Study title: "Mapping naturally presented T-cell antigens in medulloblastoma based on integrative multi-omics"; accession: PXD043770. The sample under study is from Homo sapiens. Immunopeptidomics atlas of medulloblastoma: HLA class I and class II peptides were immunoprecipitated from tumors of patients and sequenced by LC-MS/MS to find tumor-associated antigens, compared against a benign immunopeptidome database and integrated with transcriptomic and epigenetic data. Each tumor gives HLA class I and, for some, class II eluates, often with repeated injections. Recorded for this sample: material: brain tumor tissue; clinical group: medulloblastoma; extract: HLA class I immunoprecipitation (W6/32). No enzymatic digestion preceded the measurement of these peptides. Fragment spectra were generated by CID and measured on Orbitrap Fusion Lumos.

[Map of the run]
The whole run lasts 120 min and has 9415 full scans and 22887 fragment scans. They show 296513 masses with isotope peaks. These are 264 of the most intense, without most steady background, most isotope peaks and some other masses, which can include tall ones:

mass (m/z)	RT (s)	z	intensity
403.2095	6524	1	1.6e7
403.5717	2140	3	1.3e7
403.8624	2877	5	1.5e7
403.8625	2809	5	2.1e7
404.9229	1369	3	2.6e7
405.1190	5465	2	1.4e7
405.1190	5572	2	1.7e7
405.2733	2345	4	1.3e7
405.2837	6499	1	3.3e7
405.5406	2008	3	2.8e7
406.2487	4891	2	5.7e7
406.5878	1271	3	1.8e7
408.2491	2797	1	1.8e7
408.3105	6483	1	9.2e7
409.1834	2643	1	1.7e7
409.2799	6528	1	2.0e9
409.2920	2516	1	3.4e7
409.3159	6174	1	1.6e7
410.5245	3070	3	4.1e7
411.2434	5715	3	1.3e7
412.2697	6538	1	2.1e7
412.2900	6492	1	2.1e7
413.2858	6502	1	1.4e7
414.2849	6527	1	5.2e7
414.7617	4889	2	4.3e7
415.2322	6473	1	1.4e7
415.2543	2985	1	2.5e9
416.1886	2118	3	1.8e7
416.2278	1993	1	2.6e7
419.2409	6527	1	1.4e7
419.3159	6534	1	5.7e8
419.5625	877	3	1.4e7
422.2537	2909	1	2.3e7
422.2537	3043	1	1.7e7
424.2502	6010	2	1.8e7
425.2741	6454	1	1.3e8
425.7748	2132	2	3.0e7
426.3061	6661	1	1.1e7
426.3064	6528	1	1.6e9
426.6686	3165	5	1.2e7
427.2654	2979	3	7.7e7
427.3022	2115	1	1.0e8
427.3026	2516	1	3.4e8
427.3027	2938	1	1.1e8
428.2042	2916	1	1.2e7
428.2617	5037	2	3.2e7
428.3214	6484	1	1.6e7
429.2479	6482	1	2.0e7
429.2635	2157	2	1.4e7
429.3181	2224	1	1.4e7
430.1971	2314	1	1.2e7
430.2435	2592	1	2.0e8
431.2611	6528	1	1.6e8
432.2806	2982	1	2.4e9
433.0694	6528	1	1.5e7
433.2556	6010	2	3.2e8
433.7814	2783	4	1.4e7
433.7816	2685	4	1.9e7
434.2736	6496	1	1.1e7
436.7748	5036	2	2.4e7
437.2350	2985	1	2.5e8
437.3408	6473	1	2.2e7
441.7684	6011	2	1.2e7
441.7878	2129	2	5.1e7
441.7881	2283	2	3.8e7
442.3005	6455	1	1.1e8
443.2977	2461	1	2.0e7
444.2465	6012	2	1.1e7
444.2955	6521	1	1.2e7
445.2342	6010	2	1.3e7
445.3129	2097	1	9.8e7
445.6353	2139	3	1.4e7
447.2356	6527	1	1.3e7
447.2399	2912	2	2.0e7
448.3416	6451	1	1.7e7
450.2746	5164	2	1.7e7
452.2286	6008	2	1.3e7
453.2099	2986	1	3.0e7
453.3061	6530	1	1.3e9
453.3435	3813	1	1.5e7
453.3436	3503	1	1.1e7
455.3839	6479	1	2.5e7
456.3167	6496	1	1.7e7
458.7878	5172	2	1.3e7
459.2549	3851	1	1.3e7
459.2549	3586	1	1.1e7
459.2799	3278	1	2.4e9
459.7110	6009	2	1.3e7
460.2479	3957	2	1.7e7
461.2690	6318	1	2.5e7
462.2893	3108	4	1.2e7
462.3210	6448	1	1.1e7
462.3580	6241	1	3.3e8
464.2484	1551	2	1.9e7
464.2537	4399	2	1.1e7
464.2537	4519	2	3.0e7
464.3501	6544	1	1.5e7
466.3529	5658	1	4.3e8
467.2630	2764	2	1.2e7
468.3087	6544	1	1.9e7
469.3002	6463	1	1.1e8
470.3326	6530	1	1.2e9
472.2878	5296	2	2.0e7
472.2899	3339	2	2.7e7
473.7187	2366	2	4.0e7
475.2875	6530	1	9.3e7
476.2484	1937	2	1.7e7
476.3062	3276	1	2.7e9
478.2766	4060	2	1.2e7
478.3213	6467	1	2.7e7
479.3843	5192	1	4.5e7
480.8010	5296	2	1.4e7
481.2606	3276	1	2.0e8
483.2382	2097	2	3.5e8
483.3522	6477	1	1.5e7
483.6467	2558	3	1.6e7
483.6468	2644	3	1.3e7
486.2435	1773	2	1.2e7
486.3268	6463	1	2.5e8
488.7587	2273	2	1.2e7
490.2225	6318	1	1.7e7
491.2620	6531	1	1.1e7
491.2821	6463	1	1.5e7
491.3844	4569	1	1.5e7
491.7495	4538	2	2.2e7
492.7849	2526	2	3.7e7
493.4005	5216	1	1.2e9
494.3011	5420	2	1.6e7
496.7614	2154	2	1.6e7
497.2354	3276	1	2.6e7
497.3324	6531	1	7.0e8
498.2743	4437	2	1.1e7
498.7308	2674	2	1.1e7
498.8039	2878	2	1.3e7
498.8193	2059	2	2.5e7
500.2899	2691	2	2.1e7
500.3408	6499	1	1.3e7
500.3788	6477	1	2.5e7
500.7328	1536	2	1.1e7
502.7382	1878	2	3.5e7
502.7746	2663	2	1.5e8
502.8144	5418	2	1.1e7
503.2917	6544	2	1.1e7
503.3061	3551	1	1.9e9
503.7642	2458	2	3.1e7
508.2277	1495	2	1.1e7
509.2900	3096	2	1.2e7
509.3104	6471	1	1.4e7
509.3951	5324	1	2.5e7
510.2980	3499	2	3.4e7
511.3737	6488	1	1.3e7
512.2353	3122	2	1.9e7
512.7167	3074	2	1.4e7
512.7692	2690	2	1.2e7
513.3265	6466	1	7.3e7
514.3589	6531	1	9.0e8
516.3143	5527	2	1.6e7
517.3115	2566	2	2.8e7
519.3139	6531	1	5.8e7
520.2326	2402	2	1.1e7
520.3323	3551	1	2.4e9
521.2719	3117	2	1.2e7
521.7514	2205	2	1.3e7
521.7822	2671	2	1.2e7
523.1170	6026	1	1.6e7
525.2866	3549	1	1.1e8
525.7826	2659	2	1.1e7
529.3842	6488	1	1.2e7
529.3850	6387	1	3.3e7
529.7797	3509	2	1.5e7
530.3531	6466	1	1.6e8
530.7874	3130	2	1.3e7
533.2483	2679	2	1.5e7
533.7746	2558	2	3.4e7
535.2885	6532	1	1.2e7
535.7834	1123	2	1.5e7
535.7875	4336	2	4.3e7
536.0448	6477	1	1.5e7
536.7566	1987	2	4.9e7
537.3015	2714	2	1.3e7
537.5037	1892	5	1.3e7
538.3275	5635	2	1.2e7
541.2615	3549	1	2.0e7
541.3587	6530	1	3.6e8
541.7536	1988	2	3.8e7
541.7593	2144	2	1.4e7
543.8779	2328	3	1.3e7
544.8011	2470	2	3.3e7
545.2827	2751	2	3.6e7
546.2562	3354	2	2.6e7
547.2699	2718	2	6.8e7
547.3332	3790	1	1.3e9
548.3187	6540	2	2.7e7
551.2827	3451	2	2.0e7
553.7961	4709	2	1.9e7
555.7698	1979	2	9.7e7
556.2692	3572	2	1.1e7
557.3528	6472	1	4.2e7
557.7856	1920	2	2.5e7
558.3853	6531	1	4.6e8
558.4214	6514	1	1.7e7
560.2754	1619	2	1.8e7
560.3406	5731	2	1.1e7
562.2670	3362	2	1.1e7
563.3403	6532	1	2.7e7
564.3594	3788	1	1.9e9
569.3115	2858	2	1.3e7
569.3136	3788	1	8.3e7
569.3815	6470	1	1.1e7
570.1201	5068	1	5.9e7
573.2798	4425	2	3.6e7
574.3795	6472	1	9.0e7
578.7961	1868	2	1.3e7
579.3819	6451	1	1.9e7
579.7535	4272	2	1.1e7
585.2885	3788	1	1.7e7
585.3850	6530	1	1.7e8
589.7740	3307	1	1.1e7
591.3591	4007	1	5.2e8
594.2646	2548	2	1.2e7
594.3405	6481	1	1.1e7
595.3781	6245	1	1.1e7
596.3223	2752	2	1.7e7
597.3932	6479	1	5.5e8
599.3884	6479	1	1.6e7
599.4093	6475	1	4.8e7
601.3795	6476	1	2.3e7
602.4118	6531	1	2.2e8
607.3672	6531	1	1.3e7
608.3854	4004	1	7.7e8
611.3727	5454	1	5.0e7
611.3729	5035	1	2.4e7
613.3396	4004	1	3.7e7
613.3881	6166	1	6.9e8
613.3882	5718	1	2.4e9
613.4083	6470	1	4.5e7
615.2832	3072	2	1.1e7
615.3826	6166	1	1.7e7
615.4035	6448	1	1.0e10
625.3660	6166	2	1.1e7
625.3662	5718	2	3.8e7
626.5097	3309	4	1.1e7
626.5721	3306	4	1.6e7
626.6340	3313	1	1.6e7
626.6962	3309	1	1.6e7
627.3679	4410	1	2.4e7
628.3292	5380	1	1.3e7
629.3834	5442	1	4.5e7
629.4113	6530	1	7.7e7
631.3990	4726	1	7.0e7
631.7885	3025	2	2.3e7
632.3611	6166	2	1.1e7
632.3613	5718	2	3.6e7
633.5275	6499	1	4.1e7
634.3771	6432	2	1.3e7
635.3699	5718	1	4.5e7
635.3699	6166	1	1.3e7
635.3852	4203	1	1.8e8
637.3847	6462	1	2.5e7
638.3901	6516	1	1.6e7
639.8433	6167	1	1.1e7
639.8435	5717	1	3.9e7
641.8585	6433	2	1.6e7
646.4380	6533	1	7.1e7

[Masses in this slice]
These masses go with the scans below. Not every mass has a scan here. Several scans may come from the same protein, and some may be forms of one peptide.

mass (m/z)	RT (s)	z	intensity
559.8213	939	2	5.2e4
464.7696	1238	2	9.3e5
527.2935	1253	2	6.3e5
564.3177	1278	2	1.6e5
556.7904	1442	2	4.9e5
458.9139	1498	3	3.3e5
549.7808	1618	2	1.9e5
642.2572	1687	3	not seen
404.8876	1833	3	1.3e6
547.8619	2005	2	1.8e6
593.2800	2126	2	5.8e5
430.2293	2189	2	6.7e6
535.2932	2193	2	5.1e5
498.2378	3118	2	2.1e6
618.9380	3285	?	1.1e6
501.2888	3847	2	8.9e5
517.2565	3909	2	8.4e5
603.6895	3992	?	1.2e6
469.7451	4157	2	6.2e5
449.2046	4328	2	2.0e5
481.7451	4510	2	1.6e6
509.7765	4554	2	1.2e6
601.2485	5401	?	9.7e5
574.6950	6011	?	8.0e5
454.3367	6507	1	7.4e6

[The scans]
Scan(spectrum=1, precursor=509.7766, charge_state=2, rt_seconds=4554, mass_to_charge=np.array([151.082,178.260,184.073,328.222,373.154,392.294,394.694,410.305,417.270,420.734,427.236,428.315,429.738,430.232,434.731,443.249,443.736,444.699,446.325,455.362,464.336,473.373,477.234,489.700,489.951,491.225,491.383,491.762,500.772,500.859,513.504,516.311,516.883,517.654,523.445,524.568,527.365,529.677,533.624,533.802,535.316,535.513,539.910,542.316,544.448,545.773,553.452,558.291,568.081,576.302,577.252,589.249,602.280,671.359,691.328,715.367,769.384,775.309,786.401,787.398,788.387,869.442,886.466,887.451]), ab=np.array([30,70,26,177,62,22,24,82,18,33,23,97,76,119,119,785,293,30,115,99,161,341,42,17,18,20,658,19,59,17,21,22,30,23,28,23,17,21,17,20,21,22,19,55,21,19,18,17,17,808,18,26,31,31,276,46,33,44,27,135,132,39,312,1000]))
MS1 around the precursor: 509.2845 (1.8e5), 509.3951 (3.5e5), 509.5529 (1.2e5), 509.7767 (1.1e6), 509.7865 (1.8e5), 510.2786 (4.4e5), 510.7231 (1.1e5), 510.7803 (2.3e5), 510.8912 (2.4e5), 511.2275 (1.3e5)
Top candidate: YAIEVDPVL [0.99]
Matched peaks: 328.22 = y3, 443.25 = y4, 477.23 = b4, 500.77 = precursor-H2O++, 542.32 = y5, 558.29 = b5-H2O, 576.30 = b5, 671.36 = y6, 691.33 = b6, 788.39 = b7, 869.44 = b8-H2O, 887.45 = b8

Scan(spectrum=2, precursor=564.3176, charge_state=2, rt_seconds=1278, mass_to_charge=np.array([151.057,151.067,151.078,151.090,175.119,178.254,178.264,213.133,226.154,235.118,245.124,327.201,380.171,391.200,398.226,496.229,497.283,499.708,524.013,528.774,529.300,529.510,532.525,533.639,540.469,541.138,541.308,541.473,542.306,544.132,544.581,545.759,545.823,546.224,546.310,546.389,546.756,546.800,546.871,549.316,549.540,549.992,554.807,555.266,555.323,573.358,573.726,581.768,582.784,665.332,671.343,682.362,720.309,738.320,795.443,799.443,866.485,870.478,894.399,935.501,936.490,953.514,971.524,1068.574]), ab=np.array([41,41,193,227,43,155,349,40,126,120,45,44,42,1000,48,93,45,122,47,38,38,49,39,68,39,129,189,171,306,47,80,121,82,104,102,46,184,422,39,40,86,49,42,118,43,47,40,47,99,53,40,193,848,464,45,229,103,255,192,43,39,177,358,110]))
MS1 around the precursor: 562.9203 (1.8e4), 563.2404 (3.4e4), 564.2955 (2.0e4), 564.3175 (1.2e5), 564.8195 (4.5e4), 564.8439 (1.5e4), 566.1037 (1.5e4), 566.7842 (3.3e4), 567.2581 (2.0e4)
Top candidate: RTAPAANLASR [0.99]
Matched peaks: 175.12 = y1, 245.12 = y2-NH3, 398.23 = b8++, 497.28 = b5, 542.31 = y5-H2O, 665.33 = b7-NH3, 682.36 = b7, 795.44 = b8, 799.44 = y8, 866.49 = b9, 870.48 = y9, 935.50 = b10-H2O, 936.49 = b10-NH3, 953.51 = b10, 971.52 = y10

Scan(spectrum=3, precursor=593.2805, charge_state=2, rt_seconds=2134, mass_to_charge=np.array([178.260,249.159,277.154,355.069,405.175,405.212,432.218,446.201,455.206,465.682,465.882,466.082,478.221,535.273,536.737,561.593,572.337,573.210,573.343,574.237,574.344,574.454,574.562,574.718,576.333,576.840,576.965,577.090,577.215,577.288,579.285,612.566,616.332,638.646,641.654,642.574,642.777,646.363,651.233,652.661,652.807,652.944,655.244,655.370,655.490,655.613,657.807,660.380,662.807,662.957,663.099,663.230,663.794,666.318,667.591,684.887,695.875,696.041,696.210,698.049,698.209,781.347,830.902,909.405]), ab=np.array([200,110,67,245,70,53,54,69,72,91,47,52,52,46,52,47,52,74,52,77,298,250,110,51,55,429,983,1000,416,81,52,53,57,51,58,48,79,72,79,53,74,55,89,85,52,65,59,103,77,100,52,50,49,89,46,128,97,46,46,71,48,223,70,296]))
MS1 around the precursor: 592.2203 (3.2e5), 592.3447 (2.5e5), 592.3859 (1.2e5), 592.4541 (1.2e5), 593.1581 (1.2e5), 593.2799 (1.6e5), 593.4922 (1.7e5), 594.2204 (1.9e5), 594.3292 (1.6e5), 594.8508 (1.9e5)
Top candidate: IYQDSFEQR [0.90]
Matched peaks: 249.16 = a2, 277.15 = b2, 405.21 = b3, 432.22 = y3, 446.20 = y7-H2O++, 455.21 = y7++, 536.74 = y8++, 579.29 = y4, 666.32 = y5, 781.35 = y6, 909.41 = y7

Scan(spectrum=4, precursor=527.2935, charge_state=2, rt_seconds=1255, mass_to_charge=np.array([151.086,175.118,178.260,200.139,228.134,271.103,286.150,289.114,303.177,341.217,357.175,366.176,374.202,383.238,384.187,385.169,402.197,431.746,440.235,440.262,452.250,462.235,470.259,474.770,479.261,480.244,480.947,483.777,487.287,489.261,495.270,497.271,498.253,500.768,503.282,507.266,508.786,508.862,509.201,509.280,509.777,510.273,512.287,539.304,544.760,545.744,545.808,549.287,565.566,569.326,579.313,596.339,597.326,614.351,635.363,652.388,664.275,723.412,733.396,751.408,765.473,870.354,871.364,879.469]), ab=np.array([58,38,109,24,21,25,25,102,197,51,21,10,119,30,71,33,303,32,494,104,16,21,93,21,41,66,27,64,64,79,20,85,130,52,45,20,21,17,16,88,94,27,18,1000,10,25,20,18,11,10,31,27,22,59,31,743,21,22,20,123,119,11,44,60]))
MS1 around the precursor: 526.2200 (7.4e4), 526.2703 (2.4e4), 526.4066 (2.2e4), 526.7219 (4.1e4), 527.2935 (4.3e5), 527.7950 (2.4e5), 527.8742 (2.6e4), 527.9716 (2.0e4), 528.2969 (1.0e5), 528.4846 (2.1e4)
Top candidate: SSNLIVHQR [0.50]; alternatively SSNLLVHQR [0.50]
I/L variants: identical fragment masses.
Matched peaks (first sequence): 175.12 = y1, 200.14 = NL-CO internal, 228.13 = NL internal, 271.10 = b3-H2O, 286.15 = y2-NH3, 289.11 = b3, 303.18 = y2, 341.22 = NLI internal, 374.20 = a4, 383.24 = y6++, 384.19 = b4-H2O, 385.17 = b4-NH3, 402.20 = b4, 431.75 = y7-NH3++, 440.24 = y3, 440.26 = y7++, 474.77 = y8-H2O++, 483.78 = y8++, 497.27 = b5-H2O, 498.25 = b5-NH3, 539.30 = y4, 596.34 = b6-H2O, 597.33 = b6-NH3, 614.35 = b6, 635.36 = y5-NH3, 652.39 = y5, 723.41 = a7, 733.40 = b7-H2O, 751.41 = b7, 765.47 = y6, 879.47 = b8

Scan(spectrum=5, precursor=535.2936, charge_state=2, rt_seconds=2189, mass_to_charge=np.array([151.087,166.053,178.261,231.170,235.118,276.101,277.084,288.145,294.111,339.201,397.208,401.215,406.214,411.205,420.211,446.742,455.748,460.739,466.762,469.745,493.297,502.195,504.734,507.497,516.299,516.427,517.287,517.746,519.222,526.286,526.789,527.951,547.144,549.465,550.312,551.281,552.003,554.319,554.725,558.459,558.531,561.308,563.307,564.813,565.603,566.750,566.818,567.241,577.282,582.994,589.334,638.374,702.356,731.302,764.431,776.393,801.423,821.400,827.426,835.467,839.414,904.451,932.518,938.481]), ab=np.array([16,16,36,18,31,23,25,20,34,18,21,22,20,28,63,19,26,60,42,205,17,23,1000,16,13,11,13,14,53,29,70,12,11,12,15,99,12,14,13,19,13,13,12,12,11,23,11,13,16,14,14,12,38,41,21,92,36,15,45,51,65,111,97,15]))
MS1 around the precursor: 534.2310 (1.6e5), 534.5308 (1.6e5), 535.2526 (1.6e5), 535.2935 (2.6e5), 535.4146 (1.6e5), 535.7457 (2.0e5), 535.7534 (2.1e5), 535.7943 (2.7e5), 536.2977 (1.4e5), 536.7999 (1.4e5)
Top candidate: HPARDYVVL [0.99]
Matched peaks: 231.17 = y2, 235.12 = b2, 288.15 = b3-H2O, 411.21 = b7-H2O++, 420.21 = b7++, 460.74 = b8-H2O++, 466.76 = y8++, 469.75 = b8++, 493.30 = y4, 526.29 = precursor-H2O++, 577.28 = b5, 702.36 = PARDYV internal, 764.43 = y6, 821.40 = b7-H2O, 835.47 = y7, 839.41 = b7, 932.52 = y8, 938.48 = b8
Another precursor seems to contribute: LPQPDPQQM(ox), charge 2, m/z 535.25; its peaks: 166.05 = y1, 294.11 = y2, 339.20 = b3, 519.22 = y4, 551.28 = b5, 731.30 = y6, 776.39 = b7, 904.45 = b8

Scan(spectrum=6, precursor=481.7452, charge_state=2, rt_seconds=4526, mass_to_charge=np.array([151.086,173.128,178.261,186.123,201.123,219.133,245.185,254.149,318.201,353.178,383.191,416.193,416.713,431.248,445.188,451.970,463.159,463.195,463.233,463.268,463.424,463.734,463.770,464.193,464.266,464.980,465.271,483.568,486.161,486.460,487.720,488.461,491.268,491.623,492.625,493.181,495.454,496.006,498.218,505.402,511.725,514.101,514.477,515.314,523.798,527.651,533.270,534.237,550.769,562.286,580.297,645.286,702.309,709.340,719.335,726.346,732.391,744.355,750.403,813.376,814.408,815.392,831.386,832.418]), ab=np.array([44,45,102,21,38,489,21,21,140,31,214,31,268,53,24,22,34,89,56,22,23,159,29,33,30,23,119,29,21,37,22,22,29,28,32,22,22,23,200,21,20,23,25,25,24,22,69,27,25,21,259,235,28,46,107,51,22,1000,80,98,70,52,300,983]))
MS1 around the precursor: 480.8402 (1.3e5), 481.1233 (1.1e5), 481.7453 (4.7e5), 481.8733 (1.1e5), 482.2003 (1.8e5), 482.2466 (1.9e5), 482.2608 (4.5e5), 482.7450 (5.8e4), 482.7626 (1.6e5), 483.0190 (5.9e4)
Top candidate: GPVEDFVSL [0.99]
Matched peaks: 201.12 = y2-H2O, 219.13 = y2, 254.15 = b3, 318.20 = y3, 383.19 = b4, 465.27 = y4, 498.22 = b5, 562.29 = y5-H2O, 580.30 = y5, 645.29 = b6, 709.34 = y6, 726.35 = b7-H2O, 744.36 = b7, 813.38 = b8-H2O, 831.39 = b8

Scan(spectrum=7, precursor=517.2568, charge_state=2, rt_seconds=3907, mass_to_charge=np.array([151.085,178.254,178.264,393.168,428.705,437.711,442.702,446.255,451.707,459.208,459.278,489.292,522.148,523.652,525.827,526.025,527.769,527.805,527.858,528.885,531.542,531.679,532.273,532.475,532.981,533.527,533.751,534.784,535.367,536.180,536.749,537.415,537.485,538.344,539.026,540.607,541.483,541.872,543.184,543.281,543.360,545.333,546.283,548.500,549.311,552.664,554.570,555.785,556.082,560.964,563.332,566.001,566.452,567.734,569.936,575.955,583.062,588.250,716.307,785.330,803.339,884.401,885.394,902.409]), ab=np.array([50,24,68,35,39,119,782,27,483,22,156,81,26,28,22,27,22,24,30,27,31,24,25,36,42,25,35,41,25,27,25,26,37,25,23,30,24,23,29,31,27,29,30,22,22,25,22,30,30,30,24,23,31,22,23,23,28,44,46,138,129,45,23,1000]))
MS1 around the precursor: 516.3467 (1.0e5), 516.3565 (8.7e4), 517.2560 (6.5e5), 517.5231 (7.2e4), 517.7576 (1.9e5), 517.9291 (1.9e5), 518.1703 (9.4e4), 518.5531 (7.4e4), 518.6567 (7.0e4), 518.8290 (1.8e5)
Top candidate: MPVMEQSVL [0.98]
Matched peaks: 446.26 = y4, 459.21 = b4, 588.25 = b5, 716.31 = b6, 785.33 = b7-H2O, 803.34 = b7, 884.40 = b8-H2O, 902.41 = b8

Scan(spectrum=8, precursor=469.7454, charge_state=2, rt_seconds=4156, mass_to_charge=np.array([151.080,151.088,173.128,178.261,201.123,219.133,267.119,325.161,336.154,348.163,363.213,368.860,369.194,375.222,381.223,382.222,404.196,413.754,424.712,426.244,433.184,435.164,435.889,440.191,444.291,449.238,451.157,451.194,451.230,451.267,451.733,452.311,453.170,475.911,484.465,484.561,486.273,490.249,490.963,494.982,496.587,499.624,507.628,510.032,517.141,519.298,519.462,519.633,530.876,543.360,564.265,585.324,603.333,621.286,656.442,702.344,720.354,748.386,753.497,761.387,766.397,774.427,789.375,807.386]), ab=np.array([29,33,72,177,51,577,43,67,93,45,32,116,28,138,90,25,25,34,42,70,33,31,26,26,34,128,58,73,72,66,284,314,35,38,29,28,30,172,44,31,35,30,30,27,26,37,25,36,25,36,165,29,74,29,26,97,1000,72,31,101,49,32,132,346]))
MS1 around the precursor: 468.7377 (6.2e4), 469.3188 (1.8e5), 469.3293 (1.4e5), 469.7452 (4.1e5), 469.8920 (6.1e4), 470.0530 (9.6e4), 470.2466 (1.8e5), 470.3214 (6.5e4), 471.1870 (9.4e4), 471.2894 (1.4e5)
Top candidate: TAYLDGVSL [0.99]
Matched peaks: 201.12 = y2-H2O, 219.13 = y2, 336.15 = b3, 375.22 = y4, 449.24 = b4, 490.25 = y5, 564.27 = b5, 585.32 = y6-H2O, 603.33 = y6, 621.29 = b6, 702.34 = b7-H2O, 720.35 = b7, 748.39 = y7-H2O, 766.40 = y7, 789.38 = b8-H2O, 807.39 = b8

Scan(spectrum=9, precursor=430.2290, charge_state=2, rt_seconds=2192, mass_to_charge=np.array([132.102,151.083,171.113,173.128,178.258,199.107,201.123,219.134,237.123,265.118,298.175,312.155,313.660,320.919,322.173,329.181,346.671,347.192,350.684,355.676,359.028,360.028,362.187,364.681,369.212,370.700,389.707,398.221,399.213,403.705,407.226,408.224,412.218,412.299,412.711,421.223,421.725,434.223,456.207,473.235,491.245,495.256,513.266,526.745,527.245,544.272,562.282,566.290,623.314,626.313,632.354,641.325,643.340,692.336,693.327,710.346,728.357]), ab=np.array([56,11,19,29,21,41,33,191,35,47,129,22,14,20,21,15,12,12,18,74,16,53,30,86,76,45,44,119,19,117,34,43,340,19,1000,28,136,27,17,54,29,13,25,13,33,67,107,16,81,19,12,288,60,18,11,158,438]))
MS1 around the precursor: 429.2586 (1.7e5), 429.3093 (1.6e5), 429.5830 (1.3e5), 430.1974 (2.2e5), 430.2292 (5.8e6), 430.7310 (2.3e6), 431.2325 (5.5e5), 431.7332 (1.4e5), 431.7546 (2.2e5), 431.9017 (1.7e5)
Top candidate: TPVAGSQSL [0.99]
Matched peaks: 132.10 = y1, 171.11 = a2, 199.11 = b2, 201.12 = y2-H2O, 219.13 = y2, 298.18 = b3, 329.18 = y3-H2O, 347.19 = y3, 369.21 = b4, 408.22 = b5-H2O, 412.22 = PVAGS internal, 421.22 = precursor-H2O++, 434.22 = y4, 473.24 = y5-H2O, 491.25 = y5, 495.26 = b6-H2O, 513.27 = b6, 544.27 = y6-H2O, 562.28 = y6, 623.31 = b7-H2O, 641.33 = b7, 643.34 = y7-H2O, 710.35 = b8-H2O, 728.36 = b8

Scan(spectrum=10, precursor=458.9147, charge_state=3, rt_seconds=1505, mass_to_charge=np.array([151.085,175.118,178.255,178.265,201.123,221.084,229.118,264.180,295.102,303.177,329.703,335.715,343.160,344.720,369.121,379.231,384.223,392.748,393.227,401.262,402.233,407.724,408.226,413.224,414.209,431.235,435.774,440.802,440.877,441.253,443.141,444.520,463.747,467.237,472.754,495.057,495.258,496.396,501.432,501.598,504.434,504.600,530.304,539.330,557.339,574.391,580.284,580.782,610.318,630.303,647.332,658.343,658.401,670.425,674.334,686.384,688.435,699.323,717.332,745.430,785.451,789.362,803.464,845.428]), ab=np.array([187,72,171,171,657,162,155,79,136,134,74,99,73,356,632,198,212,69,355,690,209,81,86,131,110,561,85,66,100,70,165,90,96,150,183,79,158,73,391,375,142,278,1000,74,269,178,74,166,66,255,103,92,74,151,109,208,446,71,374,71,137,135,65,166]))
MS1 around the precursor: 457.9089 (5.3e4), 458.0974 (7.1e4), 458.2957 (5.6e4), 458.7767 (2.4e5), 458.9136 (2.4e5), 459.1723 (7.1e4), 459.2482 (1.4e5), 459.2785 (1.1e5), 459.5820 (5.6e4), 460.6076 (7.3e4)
Top candidate: RYFYSKVQQR [0.99]
Matched peaks: 175.12 = y1, 303.18 = y2, 329.70 = y5++, 413.22 = y3-H2O, 414.21 = y3-NH3, 431.24 = y3, 463.75 = b7-H2O++, 467.24 = b3, 472.75 = b7++, 530.30 = y4, 630.30 = b4, 658.40 = y5, 699.32 = b5-H2O, 717.33 = b5, 745.43 = y6, 845.43 = b6

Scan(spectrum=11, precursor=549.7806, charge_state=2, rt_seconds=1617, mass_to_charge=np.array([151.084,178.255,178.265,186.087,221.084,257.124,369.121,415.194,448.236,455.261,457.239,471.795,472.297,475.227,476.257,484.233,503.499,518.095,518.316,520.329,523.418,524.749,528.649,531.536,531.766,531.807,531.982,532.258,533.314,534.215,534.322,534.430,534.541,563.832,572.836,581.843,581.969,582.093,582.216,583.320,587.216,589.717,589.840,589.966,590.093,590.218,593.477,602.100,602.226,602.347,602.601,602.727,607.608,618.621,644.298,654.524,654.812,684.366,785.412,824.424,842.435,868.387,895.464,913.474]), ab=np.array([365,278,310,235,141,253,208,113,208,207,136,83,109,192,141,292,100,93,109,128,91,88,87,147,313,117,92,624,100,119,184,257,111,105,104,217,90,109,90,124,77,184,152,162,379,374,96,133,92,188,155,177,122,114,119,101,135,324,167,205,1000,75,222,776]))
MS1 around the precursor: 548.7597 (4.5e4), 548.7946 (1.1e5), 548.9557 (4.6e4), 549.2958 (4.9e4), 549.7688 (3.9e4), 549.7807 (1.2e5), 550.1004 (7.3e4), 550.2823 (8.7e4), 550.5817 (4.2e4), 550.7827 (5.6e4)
Top candidate: NAAGTTQSHVL [0.99]
Matched peaks: 186.09 = b2, 257.12 = b3, 415.19 = b5, 448.24 = y9-H2O++, 455.26 = y4, 457.24 = y9++, 475.23 = b10-H2O++, 484.23 = b10++, 583.32 = y5, 644.30 = b7, 684.37 = y6, 785.41 = y7, 824.42 = y8-H2O, 842.44 = y8, 868.39 = b9, 895.46 = y9-H2O, 913.47 = y9

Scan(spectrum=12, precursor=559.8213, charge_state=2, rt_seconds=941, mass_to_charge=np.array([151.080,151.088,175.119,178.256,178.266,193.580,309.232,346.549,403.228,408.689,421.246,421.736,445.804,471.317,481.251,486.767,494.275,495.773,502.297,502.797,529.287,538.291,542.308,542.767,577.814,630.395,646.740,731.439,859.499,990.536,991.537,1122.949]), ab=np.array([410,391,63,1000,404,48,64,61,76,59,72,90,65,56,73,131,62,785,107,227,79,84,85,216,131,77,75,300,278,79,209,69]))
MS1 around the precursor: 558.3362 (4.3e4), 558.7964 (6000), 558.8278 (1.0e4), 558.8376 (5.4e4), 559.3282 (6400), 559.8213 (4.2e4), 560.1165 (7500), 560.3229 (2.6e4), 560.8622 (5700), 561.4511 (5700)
Top candidate: KMQTKVVER [0.99]
Matched peaks: 175.12 = y1, 403.23 = y3, 421.25 = y7-H2O++, 421.74 = y7-NH3++, 486.77 = y8-H2O++, 495.77 = y8++, 502.30 = y4, 630.40 = y5, 731.44 = y6, 859.50 = y7, 990.54 = y8

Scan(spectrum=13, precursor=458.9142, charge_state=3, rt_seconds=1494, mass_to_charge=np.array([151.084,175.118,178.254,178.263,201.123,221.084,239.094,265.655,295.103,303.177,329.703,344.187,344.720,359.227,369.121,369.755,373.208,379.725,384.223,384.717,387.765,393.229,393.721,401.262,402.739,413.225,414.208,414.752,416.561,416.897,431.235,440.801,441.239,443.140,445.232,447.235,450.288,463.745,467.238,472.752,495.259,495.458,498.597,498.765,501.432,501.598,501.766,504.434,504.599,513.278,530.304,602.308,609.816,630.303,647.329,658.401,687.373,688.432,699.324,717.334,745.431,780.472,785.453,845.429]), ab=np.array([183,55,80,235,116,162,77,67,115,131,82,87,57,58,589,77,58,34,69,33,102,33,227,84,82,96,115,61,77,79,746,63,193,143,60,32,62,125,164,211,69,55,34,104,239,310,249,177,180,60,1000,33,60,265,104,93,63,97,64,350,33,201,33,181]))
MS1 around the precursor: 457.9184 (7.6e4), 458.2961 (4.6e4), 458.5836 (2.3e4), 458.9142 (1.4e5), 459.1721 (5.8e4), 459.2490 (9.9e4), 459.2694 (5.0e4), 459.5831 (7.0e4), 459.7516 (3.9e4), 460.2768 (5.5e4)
Same precursor as scan 10 and at about the same time. Recurring here: scan 10's b7++, y1, y2, y3, y4, y5, y5++ and y6.
Top candidate: RYFYSKVQQR [0.99]
Matched peaks: 175.12 = y1, 265.66 = y4++, 303.18 = y2, 329.70 = y5++, 413.23 = y3-H2O, 414.21 = y3-NH3, 431.24 = y3, 463.75 = b7-H2O++, 467.24 = b3, 472.75 = b7++, 513.28 = y4-NH3, 530.30 = y4, 602.31 = a4, 609.82 = y9++, 630.30 = b4, 658.40 = y5, 699.32 = b5-H2O, 717.33 = b5, 745.43 = y6, 845.43 = b6

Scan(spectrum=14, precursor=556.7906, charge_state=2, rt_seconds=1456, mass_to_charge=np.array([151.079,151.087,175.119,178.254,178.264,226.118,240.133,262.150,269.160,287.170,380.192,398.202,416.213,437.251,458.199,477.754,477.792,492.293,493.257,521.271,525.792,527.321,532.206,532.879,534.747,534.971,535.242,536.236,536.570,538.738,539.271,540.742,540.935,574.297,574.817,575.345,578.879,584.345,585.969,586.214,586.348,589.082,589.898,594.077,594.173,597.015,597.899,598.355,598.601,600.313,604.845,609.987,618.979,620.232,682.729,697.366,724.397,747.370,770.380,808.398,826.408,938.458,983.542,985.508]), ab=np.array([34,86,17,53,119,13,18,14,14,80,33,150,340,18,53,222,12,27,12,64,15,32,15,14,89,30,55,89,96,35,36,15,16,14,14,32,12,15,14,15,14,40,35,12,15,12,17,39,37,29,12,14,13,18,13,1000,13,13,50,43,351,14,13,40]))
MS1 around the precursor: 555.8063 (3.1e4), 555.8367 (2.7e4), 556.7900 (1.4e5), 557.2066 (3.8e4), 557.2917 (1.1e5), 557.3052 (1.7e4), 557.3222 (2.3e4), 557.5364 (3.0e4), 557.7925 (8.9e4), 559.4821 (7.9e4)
Top candidate: ASKEPYYVR [0.99]
Matched peaks: 175.12 = y1, 269.16 = b3-H2O, 287.17 = b3, 398.20 = b4-H2O, 416.21 = b4, 437.25 = y3, 477.75 = y7++, 521.27 = y8++, 600.31 = y4, 697.37 = y5, 808.40 = y6-H2O, 826.41 = y6, 938.46 = b8

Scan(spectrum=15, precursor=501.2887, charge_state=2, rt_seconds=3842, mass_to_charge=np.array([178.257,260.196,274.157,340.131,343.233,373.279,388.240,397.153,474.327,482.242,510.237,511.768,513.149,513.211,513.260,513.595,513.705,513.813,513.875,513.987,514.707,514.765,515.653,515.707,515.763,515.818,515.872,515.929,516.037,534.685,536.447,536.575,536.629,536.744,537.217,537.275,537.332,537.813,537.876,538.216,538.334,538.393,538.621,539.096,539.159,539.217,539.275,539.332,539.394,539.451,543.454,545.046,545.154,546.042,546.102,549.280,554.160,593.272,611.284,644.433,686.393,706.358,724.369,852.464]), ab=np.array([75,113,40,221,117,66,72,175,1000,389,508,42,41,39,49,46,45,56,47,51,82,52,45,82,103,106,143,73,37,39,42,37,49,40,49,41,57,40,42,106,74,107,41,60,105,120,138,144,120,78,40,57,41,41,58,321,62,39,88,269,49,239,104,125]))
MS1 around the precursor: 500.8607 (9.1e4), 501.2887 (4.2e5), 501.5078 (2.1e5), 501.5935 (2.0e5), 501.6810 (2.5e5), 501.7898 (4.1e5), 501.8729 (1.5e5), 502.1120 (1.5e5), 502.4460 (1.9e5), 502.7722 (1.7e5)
Top candidate: EPMGITLKL [0.99]
Matched peaks: 260.20 = y2, 340.13 = b3-H2O, 343.23 = TLK internal, 373.28 = y3, 388.24 = y7++, 397.15 = b4-H2O, 474.33 = y4, 510.24 = b5-H2O, 611.28 = b6-H2O, 644.43 = y6, 724.37 = b7-H2O, 852.46 = b8-H2O

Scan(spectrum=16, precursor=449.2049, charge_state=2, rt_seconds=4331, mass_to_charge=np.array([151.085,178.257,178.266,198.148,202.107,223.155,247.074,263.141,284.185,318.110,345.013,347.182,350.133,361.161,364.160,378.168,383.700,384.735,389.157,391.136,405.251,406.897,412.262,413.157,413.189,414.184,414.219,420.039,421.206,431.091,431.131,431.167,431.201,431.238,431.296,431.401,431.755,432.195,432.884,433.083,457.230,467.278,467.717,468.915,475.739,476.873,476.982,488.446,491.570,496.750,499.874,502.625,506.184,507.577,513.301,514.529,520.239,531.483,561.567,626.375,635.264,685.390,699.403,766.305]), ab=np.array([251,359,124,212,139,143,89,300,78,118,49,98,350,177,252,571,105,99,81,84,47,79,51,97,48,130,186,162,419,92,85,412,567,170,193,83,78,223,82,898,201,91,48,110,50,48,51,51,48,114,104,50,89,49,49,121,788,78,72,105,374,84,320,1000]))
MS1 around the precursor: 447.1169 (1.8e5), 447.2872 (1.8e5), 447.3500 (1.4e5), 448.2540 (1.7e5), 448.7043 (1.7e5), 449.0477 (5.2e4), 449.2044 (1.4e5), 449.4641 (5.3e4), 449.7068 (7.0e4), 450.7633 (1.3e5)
Top candidate: AYDVADML [0.90]
Matched peaks: 263.14 = y2, 318.11 = ADM internal, 350.13 = b3, 378.17 = y3, 520.24 = b5, 635.26 = b6, 766.31 = b7

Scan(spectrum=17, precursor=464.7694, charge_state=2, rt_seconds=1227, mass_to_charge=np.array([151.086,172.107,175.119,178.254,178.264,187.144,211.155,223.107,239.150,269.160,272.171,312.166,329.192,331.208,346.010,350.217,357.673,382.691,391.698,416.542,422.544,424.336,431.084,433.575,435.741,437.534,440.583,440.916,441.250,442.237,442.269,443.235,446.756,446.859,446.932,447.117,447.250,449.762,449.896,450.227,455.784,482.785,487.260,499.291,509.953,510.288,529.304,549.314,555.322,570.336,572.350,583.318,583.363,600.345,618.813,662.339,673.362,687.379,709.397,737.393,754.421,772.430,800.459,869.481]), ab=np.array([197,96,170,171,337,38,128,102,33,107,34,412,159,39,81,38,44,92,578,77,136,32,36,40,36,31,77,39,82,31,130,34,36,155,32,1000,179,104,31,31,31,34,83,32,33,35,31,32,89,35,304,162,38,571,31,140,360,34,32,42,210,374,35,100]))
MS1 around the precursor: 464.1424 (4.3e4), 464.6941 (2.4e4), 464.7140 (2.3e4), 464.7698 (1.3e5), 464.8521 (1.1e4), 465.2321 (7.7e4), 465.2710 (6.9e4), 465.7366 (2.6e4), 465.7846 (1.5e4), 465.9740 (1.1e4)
Top candidate: RVGSSLPGR [0.99]
Matched peaks: 175.12 = y1, 239.15 = b2-NH3, 312.17 = y3-NH3, 329.19 = y3, 487.26 = b5, 529.30 = y5, 572.35 = a6, 583.32 = b6-NH3, 600.35 = b6, 673.36 = y7, 737.39 = b8-NH3, 754.42 = b8, 772.43 = y8

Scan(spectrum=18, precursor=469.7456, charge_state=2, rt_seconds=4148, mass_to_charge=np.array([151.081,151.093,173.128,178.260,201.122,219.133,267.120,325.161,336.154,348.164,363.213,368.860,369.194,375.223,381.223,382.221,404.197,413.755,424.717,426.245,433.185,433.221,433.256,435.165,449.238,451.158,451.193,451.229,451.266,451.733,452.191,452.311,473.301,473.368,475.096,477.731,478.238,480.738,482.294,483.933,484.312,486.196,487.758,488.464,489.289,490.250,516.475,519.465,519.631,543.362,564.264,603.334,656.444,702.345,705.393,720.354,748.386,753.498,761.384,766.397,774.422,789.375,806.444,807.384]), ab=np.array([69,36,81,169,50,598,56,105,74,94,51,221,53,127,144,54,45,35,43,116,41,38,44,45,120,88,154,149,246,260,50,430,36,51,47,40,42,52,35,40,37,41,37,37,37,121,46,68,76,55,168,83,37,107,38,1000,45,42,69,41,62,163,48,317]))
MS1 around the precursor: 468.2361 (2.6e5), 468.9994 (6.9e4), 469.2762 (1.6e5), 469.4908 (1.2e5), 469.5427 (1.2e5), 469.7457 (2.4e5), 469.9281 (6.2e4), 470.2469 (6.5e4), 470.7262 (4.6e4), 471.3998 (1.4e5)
The same precursor as scan 8 and at about the same time. Shared peaks include scan 8's b5, b7, b8, y2, y4, y5, y6 and y7.
Top candidate: TAYLDGVSL [0.99]
Matched peaks: 201.12 = y2-H2O, 219.13 = y2, 336.15 = b3, 375.22 = y4, 449.24 = b4, 490.25 = y5, 564.26 = b5, 603.33 = y6, 702.35 = b7-H2O, 720.35 = b7, 748.39 = y7-H2O, 766.40 = y7, 789.38 = b8-H2O, 807.38 = b8

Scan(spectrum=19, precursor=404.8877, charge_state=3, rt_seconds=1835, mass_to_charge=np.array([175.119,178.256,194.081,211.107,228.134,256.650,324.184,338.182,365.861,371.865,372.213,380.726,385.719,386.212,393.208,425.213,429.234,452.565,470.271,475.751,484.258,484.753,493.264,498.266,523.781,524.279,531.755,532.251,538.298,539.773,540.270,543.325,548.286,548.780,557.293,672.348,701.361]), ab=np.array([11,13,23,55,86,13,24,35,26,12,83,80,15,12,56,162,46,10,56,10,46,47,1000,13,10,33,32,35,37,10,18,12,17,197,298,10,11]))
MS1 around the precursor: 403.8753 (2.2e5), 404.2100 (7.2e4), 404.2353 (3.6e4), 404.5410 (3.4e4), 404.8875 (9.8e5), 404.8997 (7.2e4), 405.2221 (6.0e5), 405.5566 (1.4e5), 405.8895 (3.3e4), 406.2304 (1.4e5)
Top candidate: VQQRYLSYR [0.99]
Matched peaks: 175.12 = y1, 211.11 = b2-NH3, 228.13 = b2, 256.65 = b4++, 338.18 = y2, 371.87 = y8+++, 385.72 = b6-H2O++, 386.21 = b6-NH3++, 425.21 = y3, 429.23 = y6++, 484.26 = y7-H2O++, 484.75 = y7-NH3++, 493.26 = y7++, 538.30 = y4, 548.29 = y8-H2O++, 548.78 = y8-NH3++, 557.29 = y8++, 701.36 = y5

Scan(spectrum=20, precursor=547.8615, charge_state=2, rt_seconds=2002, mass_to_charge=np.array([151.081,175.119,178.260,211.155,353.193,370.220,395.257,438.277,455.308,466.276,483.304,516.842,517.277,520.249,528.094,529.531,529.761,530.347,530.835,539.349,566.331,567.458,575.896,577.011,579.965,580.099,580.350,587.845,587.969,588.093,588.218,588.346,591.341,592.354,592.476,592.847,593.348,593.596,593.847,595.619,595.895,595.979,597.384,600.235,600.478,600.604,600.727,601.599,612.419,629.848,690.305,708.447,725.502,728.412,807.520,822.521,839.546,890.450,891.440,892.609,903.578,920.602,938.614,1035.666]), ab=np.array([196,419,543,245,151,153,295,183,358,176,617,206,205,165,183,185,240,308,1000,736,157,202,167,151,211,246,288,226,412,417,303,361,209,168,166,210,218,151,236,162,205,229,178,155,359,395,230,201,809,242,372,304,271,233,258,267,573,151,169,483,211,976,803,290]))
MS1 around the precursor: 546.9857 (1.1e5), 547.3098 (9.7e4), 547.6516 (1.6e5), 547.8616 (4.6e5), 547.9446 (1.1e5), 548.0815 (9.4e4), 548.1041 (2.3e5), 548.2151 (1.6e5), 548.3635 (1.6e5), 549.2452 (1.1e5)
Top candidate: RVNIPKVLR [0.99]
Matched peaks: 175.12 = y1, 353.19 = b3-NH3, 370.22 = b3, 395.26 = b7-H2O++, 455.31 = a4, 466.28 = b4-NH3, 483.30 = b4, 539.35 = precursor-NH3++, 612.42 = y5, 708.45 = b6, 725.50 = y6, 807.52 = b7, 822.52 = y7-NH3, 839.55 = y7, 892.61 = a8, 903.58 = b8-NH3, 920.60 = b8, 938.61 = y8

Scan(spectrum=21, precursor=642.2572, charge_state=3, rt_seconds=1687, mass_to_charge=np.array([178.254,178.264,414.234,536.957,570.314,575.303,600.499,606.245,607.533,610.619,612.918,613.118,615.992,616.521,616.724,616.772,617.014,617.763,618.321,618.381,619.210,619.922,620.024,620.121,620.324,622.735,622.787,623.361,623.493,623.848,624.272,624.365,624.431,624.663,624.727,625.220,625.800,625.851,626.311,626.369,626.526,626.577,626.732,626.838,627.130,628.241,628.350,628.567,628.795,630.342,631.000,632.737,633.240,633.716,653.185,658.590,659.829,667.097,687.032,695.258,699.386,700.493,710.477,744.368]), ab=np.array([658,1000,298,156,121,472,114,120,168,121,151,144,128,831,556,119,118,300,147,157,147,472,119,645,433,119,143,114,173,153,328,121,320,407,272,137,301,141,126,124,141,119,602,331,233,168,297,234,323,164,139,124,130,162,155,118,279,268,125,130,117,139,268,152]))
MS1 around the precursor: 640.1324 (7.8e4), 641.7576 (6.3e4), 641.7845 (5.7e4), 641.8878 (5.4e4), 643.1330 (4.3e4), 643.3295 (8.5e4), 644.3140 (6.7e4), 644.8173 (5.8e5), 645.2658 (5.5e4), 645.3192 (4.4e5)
Top candidate: unidentified

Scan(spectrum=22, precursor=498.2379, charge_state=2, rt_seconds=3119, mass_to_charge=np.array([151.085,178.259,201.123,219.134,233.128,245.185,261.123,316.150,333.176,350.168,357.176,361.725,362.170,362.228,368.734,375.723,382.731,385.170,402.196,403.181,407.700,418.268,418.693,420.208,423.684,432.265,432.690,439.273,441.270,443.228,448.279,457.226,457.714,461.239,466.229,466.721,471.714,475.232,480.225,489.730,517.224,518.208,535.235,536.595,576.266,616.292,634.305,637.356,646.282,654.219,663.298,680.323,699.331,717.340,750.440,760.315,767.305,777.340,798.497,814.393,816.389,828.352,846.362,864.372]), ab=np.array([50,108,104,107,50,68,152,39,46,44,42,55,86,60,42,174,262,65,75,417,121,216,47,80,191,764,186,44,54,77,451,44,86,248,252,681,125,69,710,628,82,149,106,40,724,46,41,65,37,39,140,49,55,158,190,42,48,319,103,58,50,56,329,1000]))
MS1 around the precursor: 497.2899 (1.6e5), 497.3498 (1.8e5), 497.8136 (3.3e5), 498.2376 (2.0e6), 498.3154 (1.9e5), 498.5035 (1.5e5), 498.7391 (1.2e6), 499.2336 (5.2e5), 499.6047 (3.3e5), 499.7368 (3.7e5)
Top candidate: YPTVDSNSL [0.99]
Matched peaks: 201.12 = y2-H2O, 219.13 = y2, 233.13 = a2, 261.12 = b2, 316.15 = y3-NH3, 333.18 = y3, 362.17 = b3, 402.20 = y4-H2O, 403.18 = y4-NH3, 420.21 = y4, 443.23 = b4-H2O, 461.24 = b4, 517.22 = y5-H2O, 518.21 = y5-NH3, 535.24 = y5, 576.27 = b5, 616.29 = y6-H2O, 634.31 = y6, 663.30 = b6, 717.34 = y7-H2O, 760.32 = b7-NH3, 777.34 = b7, 814.39 = y8-H2O, 846.36 = b8-H2O, 864.37 = b8

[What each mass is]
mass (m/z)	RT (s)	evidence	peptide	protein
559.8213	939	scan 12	KMQTKVVER	CLASP1
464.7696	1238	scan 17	RVGSSLPGR	HSPG2
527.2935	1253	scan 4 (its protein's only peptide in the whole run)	SSNLIVHQR (I or L uncertain)	ZNF285 (or a close relative) (rests on one peptide)
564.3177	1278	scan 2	RTAPAANLASR	SRRM2
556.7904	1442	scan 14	ASKEPYYVR	MYO1D
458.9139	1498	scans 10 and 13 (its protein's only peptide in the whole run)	RYFYSKVQQR	SMARCD1 (rests on one peptide)
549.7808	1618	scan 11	NAAGTTQSHVL	HSPG2
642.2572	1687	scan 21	unknown	-
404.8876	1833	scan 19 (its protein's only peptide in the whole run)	VQQRYLSYR	MAGEF1 (rests on one peptide)
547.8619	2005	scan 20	RVNIPKVLR	CLTC (or a close relative)
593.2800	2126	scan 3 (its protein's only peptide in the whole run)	IYQDSFEQR	CUL4B (rests on one peptide)
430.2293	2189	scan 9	TPVAGSQSL	SRRM2
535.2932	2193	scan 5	HPARDYVVL	DLC1
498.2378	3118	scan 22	YPTVDSNSL	SRRM2
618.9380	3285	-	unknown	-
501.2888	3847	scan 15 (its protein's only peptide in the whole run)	EPMGITLKL	MPP1 (rests on one peptide)
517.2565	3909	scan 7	MPVMEQSVL	KDM5B
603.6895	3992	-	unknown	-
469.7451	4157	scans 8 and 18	TAYLDGVSL	DDIT4
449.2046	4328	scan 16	AYDVADML	DLC1
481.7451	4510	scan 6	GPVEDFVSL	HSPG2
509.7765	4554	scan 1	YAIEVDPVL	NT5C3A
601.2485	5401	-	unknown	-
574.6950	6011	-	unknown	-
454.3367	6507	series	probably a PEG-type polymer or detergent, in a series 44.026 Da apart in neutral mass	-

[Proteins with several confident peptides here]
- Scans 2, 9 and 22: 3 peptides of Serine/arginine repetitive matrix protein 2 (SRRM2, Q9UQ35). These scans cover residues 1145-1153, 2221-2231 and 2467-2475 of its 2752 residues.
- Scans 5 and 16: 2 peptides of Rho GTPase-activating protein 7 (DLC1, Q96QB1). These scans cover residues 1143-1150 and 1422-1430 of its 1528 residues.
- Scans 6, 11 and 17: 3 peptides of Basement membrane-specific heparan sulfate proteoglycan core protein (HSPG2, P98160). These scans cover residues 3334-3342, 3559-3569 and 3974-3982 of its 4391 residues.